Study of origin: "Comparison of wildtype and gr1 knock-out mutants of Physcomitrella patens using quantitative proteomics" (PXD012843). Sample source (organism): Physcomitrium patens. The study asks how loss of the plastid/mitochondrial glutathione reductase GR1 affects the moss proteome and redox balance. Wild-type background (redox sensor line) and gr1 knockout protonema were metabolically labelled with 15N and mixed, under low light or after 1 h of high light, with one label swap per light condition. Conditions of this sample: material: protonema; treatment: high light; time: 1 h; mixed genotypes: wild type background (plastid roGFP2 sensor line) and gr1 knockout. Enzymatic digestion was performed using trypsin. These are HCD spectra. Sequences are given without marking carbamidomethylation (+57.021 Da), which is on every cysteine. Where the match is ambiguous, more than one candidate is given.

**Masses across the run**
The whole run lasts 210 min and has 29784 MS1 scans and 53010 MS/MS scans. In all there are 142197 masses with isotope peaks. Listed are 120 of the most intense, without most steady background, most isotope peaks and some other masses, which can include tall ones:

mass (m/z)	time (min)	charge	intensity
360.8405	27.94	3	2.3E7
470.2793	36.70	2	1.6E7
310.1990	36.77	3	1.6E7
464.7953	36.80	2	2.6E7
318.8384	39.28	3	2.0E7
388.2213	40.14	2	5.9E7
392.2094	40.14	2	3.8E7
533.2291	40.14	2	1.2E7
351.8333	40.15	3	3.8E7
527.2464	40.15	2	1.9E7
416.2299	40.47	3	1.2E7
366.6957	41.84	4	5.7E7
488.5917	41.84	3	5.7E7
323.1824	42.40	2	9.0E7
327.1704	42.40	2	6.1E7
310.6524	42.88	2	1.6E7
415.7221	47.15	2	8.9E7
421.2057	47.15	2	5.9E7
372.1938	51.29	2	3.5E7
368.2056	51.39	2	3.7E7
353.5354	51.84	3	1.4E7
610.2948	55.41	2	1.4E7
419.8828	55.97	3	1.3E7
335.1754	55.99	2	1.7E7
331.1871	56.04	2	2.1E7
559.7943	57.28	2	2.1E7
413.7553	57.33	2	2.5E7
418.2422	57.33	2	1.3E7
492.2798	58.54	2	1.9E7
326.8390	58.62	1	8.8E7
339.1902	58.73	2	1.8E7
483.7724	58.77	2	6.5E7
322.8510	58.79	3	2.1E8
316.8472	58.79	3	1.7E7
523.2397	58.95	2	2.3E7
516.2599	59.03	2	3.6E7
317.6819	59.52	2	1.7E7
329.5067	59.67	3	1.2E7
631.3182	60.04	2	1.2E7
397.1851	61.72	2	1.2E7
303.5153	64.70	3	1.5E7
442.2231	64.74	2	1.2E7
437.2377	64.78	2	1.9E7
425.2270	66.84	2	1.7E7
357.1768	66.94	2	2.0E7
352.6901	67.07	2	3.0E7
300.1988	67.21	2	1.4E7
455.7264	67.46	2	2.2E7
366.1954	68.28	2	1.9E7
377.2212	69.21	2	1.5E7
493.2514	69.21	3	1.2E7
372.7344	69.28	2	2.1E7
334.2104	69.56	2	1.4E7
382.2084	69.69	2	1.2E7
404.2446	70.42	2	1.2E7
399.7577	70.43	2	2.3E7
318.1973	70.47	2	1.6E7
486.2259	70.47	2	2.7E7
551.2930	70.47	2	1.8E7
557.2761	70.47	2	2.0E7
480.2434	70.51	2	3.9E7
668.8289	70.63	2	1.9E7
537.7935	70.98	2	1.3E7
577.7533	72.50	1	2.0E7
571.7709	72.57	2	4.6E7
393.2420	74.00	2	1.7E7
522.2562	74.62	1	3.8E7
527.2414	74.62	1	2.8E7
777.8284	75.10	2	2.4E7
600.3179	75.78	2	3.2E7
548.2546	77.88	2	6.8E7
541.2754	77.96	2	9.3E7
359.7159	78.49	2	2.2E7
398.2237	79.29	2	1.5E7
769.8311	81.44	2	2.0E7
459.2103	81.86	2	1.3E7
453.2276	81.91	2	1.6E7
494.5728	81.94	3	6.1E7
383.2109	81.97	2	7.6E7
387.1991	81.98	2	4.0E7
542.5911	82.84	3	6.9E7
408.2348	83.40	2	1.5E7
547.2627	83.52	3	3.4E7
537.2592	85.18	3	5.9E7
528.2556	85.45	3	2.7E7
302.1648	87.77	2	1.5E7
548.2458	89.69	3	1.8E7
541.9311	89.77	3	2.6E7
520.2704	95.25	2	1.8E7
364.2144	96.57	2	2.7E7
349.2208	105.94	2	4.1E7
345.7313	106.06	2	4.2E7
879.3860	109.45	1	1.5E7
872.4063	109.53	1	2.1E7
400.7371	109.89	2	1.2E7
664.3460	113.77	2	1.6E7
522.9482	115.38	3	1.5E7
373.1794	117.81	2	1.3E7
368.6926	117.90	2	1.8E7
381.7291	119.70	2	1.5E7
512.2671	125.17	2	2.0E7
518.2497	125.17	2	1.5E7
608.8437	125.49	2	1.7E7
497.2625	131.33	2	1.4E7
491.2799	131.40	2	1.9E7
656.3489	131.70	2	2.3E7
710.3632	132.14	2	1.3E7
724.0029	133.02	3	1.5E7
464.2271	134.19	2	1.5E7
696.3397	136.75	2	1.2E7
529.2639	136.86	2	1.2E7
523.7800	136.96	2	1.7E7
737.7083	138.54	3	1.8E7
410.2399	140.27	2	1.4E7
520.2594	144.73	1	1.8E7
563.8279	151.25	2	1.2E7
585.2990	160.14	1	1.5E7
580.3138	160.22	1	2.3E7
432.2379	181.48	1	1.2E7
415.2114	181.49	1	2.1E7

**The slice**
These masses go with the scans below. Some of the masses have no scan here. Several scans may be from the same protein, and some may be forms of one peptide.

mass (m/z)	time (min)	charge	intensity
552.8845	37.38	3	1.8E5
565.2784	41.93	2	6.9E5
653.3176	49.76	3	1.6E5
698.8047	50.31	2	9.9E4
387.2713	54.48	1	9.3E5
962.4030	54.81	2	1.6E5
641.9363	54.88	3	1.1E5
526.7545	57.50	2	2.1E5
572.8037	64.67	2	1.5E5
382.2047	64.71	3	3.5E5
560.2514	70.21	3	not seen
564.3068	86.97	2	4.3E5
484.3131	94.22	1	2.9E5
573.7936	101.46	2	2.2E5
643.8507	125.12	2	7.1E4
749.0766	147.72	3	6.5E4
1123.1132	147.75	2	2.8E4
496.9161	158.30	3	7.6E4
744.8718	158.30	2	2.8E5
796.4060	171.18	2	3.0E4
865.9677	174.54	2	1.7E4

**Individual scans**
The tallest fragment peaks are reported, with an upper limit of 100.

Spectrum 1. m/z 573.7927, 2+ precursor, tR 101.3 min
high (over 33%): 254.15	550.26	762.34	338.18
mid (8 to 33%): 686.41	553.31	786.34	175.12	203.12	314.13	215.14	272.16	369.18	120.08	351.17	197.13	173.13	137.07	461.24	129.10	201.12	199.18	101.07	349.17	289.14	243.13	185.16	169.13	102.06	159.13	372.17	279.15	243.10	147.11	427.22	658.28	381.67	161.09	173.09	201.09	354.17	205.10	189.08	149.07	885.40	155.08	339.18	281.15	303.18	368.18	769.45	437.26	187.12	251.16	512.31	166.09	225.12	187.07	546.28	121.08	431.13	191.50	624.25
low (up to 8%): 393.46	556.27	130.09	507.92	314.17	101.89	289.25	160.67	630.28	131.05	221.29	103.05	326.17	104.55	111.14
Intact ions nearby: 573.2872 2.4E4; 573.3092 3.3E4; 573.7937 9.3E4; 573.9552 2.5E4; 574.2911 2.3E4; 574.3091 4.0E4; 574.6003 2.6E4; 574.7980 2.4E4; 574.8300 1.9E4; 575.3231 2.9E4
Possible sequences:
1. ATVIPDPDYR: very high, 98%
Source protein: DUF3119 family protein (LOC112284797, A9SGC1)
Annotated peaks: 175.12: y1 +R, 338.18: y2 +Y, 550.26: y4 +PD, 762.34: y6 +PD, 381.67: y6 2+, 173.09: b2 +AT, 272.16: b3 +V, 155.08: b2-H2O, 254.15: b3-H2O, 326.17: internal-IPD

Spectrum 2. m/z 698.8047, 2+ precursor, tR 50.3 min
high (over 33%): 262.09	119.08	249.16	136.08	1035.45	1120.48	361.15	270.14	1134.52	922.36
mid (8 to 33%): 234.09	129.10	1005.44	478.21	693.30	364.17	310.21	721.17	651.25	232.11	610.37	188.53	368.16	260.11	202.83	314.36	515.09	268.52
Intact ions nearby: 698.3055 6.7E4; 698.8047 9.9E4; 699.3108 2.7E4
Possible sequences:
1. TCVLNDNTNCGK via the M+1 peak: very high, 99%
Source protein: Uncharacterized protein (LOC112283023, A0A2K1KIU1)
Annotated peaks: 364.17: y3 +CGK, 478.21: y4 +N, 693.30: y6 +NT, 922.36: y8 +ND, 1035.45: y9 +L, 1134.52: y10 +V, 262.09: b2 +TC, 361.15: b3 +V, 129.10: y1-H2O, 234.09: a2, 232.11: internal-CV-CO, 260.11: internal-CV

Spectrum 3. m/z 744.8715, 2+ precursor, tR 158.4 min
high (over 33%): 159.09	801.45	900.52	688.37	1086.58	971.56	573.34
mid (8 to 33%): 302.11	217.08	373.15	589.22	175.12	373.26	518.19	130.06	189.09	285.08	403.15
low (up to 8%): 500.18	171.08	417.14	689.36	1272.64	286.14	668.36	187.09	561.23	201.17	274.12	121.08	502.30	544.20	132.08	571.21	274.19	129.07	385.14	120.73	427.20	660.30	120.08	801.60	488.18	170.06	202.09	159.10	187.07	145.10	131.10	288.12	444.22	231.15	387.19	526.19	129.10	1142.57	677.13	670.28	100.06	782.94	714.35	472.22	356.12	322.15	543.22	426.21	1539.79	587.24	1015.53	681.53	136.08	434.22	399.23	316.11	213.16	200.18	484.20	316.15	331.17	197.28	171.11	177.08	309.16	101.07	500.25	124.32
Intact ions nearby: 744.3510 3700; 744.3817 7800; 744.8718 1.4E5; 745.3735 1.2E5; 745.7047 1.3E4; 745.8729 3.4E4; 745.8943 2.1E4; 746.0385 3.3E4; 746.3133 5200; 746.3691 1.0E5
Possible sequences:
1. TDWDAVIDAEVVR: very high, 99%
Source protein: Uncharacterized protein (LOC112278946, A9TVK0)
Annotated peaks: 175.12: y1 +R, 274.19: y2 +V, 373.26: y3 +V, 502.30: y4 +E, 573.34: y5 +A, 688.37: y6 +D, 801.45: y7 +I, 900.52: y8 +V, 971.56: y9 +A, 1086.58: y10 +D, 1272.64: y11 +W, 217.08: b2 +TD, 518.19: b4 +WD, 589.22: b5 +A, 500.18: b4-H2O, 571.21: b5-H2O, 670.28: b6-H2O, 189.09: a2, 171.11: internal-AV, 187.07: internal-DA, 213.16: internal-VI, 274.12: internal-DW-CO, 286.14: internal-DAV, 302.11: internal-DW, 316.11: internal-DAE, 373.15: internal-WDA, 417.14: internal-DWD, 472.22: internal-WDAV, 488.18: internal-DWDA, 159.09: immonium W

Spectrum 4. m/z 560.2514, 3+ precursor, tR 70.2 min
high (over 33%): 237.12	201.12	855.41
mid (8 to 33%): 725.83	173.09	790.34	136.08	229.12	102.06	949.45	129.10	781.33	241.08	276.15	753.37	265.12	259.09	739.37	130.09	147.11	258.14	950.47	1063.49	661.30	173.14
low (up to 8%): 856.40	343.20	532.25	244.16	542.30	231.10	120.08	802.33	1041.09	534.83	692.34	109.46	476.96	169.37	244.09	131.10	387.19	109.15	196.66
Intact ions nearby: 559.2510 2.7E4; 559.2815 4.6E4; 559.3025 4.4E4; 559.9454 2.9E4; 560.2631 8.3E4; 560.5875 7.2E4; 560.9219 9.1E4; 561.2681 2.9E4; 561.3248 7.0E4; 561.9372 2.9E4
Possible sequences:
1. VEEEENPFKGDEEK: very high, 99%
Source protein: Uncharacterized protein (LOC112275049, A0A2K1IMV6)
Annotated peaks: 147.11: y1 +K, 276.15: y2 +E, 949.45: y8, 1063.49: y9 +N, 532.25: y9 2+, 661.30: y11 2+ +EE, 725.83: y12 2+ +E, 790.34: y13 2+ +E, 229.12: b2 +VE, 129.10: y1-H2O, 130.09: y1-NH3, 258.14: y2-H2O, 387.19: y3-H2O, 781.33: y13-H2O 2+, 201.12: a2, 102.06: immonium E, 120.08: immonium F

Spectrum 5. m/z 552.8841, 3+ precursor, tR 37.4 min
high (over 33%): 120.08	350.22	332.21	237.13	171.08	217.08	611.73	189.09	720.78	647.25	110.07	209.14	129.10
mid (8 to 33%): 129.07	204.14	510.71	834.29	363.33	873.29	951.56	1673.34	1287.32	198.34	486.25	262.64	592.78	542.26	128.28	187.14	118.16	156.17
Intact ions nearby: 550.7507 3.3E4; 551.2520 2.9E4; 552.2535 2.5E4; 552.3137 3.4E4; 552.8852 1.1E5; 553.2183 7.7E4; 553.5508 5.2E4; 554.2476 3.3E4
Possible sequences:
1. TDFASDSHNCGTCGK: high, 90%
Source protein: Uncharacterized protein (LOC112283023, A0A2K1KIU1)
Annotated peaks: 204.14: y2 +GK, 510.71: y9 2+, 611.73: y11 2+ +SD, 720.78: y13 2+ +FA, 217.08: b2 +TD, 647.25: b12 2+, 129.10: y1-H2O, 189.09: a2, 110.07: immonium H, 120.08: immonium F

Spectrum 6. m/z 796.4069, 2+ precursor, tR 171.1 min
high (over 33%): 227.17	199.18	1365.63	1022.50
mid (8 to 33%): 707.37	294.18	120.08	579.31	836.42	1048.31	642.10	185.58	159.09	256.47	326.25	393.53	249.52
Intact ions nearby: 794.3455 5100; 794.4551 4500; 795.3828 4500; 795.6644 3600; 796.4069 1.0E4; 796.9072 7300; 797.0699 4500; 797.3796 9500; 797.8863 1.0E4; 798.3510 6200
Possible sequences:
1. LLVEDWEGAVADFK: very high, 99%
Source protein: J domain-containing protein (LOC112278813, A0A2K1L0V2)
Annotated peaks: 294.18: y2 +FK, 579.31: y5 +VAD, 707.37: y7 +GA, 836.42: y8 +E, 1022.50: y9 +W, 1365.63: y12 +VED, 227.17: b2 +LL, 326.25: b3 +V, 199.18: a2, 120.08: immonium F, 159.09: immonium W

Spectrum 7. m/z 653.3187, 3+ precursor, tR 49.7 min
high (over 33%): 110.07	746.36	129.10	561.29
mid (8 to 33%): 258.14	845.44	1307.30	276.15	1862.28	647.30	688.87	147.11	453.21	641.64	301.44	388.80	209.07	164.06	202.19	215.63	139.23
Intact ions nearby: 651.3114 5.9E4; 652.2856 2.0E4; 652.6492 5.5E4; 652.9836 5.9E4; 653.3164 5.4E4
Possible sequences:
1. HSEVKDEGTQVNAGIDEK via the M+2 peak: high, 90%
Source protein: Uncharacterized protein (LOC112275049, A0A2K1IMV6)
Annotated peaks: 147.11: y1 +K, 276.15: y2 +E, 561.29: y5 +GID, 746.36: y7 +NA, 845.44: y8 +V, 453.21: b4, 129.10: y1-H2O, 258.14: y2-H2O, 110.07: immonium H

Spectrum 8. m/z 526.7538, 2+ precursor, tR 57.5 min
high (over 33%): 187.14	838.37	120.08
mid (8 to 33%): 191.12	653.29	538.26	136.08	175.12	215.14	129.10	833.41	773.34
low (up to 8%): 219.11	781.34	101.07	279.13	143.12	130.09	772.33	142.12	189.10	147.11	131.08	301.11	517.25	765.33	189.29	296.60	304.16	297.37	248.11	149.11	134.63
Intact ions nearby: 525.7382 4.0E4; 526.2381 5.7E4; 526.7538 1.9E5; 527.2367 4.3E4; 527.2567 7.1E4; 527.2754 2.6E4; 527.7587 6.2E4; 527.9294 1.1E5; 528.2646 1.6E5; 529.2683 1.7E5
Possible sequences:
1. TLGQDYAER: very high, 99%
Source protein: Prohibitin (LOC112283936, A0A7I4DYE0)
Annotated peaks: 175.12: y1 +R, 304.16: y2 +E, 538.26: y4 +YA, 653.29: y5 +D, 781.34: y6 +Q, 838.37: y7 +G, 215.14: b2 +TL, 187.14: a2, 301.11: internal-GQD, 101.07: immonium Q, 136.08: immonium Y

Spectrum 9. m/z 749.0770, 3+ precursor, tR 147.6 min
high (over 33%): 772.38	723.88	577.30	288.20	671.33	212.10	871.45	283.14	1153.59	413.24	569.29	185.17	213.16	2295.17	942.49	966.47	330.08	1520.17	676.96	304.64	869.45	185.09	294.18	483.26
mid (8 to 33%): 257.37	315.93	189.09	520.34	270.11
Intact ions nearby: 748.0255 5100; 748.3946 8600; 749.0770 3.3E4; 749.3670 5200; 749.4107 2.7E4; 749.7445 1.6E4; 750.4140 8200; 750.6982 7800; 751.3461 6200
Possible sequences:
1. VLEAVLSSPPVPNAVTPSNPEK: high, 90%
Source protein: Uncharacterized protein (LOC112275049, A0A2K1IMV6)
Annotated peaks: 671.33: y6, 772.38: y7 +T, 871.45: y8 +V, 942.49: y9 +A, 1153.59: y11 +PN, 577.30: y11 2+, 723.88: y14 2+ +PPV, 213.16: b2 +VL, 413.24: b4 +EA, 185.17: a2, 185.09: internal-SP, 212.10: internal-PN, 283.14: internal-PNA, 294.18: internal-PPV

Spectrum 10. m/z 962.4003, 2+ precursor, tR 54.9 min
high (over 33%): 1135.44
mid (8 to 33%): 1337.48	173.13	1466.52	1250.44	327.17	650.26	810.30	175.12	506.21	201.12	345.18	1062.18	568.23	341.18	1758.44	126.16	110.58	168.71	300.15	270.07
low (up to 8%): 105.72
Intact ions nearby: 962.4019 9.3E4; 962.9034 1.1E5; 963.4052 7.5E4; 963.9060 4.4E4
Possible sequences:
1. VTGSLESDPNNCGSCGNR: very high, 99%
Source protein: Uncharacterized protein (LOC112283023, A0A2K1KIU1)
Annotated peaks: 175.12: y1 +R, 506.21: y4 +CGN, 650.26: y6 +GS, 810.30: y7 +C, 1135.44: y10 +PNN, 568.23: y10 2+, 1250.44: y11 +D, 1337.48: y12 +S, 1466.52: y13 +E, 201.12: b2 +VT, 345.18: b4 +GS, 327.17: b4-H2O, 173.13: a2

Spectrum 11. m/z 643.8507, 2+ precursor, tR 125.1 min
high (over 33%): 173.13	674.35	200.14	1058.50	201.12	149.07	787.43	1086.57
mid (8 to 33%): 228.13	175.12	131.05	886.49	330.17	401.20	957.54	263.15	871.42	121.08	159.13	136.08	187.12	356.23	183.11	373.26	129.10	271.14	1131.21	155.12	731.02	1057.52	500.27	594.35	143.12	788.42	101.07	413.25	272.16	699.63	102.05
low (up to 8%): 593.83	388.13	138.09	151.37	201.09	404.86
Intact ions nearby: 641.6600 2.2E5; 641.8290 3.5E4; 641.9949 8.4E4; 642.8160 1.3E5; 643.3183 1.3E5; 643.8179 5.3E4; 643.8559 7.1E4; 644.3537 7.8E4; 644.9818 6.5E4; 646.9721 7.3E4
Possible sequences:
1. TVEAVLGEDVVR: very high, 99%
Source protein: Uncharacterized protein (LOC112275049, A0A2K1IMV6)
Annotated peaks: 175.12: y1 +R, 373.26: y3 +VV, 674.35: y6 +GED, 787.43: y7 +L, 886.49: y8 +V, 957.54: y9 +A, 1086.57: y10 +E, 201.12: b2 +TV, 330.17: b3 +E, 401.20: b4 +A, 500.27: b5 +V, 356.23: y3-NH3, 183.11: b2-H2O, 173.13: a2, 201.09: internal-EA, 102.05: immonium E

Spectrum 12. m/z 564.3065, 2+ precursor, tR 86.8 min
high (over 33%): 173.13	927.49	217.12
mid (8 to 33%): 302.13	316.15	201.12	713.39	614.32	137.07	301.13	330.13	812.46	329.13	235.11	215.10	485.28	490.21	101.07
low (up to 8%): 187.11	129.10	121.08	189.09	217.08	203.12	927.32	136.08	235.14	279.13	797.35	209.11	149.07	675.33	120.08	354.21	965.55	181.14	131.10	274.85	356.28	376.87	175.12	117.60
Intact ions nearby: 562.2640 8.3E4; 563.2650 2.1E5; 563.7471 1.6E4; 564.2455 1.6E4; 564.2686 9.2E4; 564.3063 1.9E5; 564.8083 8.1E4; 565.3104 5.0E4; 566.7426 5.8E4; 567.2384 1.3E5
Possible sequences:
1. TVDVVENPVR: very high, 99%
Source protein: Uncharacterized protein (LOC112275049, A0A2K1IMV6)
Annotated peaks: 175.12: y1 +R, 485.28: y4 +NPV, 614.32: y5 +E, 713.39: y6 +V, 812.46: y7 +V, 927.49: y8 +D, 201.12: b2 +TV, 316.15: b3 +D, 354.21: y3-NH3, 173.13: a2, 187.11: internal-VD-CO, 215.10: internal-VD

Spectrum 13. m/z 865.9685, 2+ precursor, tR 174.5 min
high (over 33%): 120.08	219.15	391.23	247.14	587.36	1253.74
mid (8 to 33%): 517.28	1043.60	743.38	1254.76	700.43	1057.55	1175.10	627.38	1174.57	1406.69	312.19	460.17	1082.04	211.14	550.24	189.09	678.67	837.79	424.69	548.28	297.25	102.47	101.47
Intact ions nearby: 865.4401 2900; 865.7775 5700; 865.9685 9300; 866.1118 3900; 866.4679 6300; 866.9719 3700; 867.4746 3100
Possible sequences:
1. STSSDPLTLEIPVPFK: high, 90%
Source protein: Pyruvate dehydrogenase E1 component subunit alpha (LOC112281163, A9TC13)
Annotated peaks: 391.23: y3 +PFK, 587.36: y5 +PV, 700.43: y6 +I, 1043.60: y9 +TLE, 1253.74: y11 +PL, 627.38: y11 2+, 189.09: b2 +ST, 460.17: b5-H2O, 211.14: internal-PL, 120.08: immonium F

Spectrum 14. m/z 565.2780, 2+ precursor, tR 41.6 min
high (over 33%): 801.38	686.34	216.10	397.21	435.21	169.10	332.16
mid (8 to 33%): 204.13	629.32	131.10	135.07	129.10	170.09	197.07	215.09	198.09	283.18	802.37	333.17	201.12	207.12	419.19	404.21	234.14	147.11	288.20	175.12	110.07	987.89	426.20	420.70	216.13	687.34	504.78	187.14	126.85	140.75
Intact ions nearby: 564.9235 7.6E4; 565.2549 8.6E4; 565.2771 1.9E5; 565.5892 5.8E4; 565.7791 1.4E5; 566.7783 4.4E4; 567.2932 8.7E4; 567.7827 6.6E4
Possible sequences:
1. GGTLDGPQAEGK: very high, 99%
Source protein: Uncharacterized protein (LOC112278946, A9TVK0)
Annotated peaks: 147.11: y1 +K, 204.13: y2 +G, 333.17: y3 +E, 404.21: y4 +A, 629.32: y6 +PQ, 686.34: y7 +G, 801.38: y8 +D, 216.10: b3 +GGT, 129.10: y1-H2O, 198.09: b3-H2O, 426.20: b5-H2O

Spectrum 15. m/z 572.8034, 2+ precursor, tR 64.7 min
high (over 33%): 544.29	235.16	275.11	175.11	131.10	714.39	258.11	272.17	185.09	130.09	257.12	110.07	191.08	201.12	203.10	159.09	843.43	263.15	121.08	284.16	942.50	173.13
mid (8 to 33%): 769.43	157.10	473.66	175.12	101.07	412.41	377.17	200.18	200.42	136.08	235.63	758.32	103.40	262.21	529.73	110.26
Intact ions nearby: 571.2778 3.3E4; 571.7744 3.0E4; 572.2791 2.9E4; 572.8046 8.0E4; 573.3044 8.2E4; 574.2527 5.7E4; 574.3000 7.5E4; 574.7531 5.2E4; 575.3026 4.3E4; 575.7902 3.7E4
Possible sequences:
1. TTVEGLPYHK: high, 90%
Source protein: LIM zinc-binding domain-containing protein (LOC112288995, A9SHN8)
Annotated peaks: 544.29: y4, 714.39: y6 +GL, 843.43: y7 +E, 942.50: y8 +V, 203.10: b2 +TT, 130.09: y1-NH3, 185.09: b2-H2O, 284.16: b3-H2O, 175.11: a2, 110.07: immonium H, 136.08: immonium Y

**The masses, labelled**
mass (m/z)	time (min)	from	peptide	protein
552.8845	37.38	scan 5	TDFASDSHNCGTCGK	Uncharacterized protein (A0A2K1KIU1)
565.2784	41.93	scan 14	GGTLDGPQAEGK	Uncharacterized protein (A9TVK0)
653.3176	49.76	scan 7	HSEVKDEGTQVNAGIDEK via the M+2 peak	Uncharacterized protein (A0A2K1IMV6)
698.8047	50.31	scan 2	TCVLNDNTNCGK via the M+1 peak	Uncharacterized protein (A0A2K1KIU1)
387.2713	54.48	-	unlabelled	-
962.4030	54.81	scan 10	VTGSLESDPNNCGSCGNR	Uncharacterized protein (A0A2K1KIU1)
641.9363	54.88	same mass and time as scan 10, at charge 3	VTGSLESDPNNCGSCGNR	Uncharacterized protein (A0A2K1KIU1)
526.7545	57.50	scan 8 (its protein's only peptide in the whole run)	TLGQDYAER	Prohibitin (A0A7I4DYE0) (rests on one peptide)
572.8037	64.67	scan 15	TTVEGLPYHK	LIM zinc-binding domain-containing protein (A9SHN8)
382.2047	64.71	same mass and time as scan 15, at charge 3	TTVEGLPYHK	LIM zinc-binding domain-containing protein (A9SHN8)
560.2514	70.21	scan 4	VEEEENPFKGDEEK	Uncharacterized protein (A0A2K1IMV6)
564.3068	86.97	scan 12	TVDVVENPVR	Uncharacterized protein (A0A2K1IMV6)
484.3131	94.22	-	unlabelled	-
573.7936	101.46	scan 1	ATVIPDPDYR	DUF3119 family protein (A9SGC1)
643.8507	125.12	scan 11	TVEAVLGEDVVR	Uncharacterized protein (A0A2K1IMV6)
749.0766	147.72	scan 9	VLEAVLSSPPVPNAVTPSNPEK	Uncharacterized protein (A0A2K1IMV6)
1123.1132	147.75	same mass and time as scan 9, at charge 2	VLEAVLSSPPVPNAVTPSNPEK	Uncharacterized protein (A0A2K1IMV6)
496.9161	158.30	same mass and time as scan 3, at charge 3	TDWDAVIDAEVVR	Uncharacterized protein (A9TVK0)
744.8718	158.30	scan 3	TDWDAVIDAEVVR	Uncharacterized protein (A9TVK0)
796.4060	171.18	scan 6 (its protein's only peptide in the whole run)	LLVEDWEGAVADFK	J domain-containing protein (A0A2K1L0V2) (rests on one peptide)
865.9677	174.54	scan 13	STSSDPLTLEIPVPFK	Pyruvate dehydrogenase E1 component subunit alpha (A9TC13)

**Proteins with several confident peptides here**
- Scans 2, 5 and 10: 3 peptides of Uncharacterized protein (LOC112283023, A0A2K1KIU1). These scans cover residues 65-82, 306-317 and 338-352 of its 436 residues.
- Scans 3 and 14: 2 peptides of Uncharacterized protein (LOC112278946, A9TVK0). These scans cover residues 115-126 and 166-178 of its 304 residues.
- Scans 4, 7, 9, 11 and 12: 5 peptides of Uncharacterized protein (LOC112275049, A0A2K1IMV6). These scans cover residues 59-70, 99-120, 161-170, 333-346 and 393-410 of its 446 residues.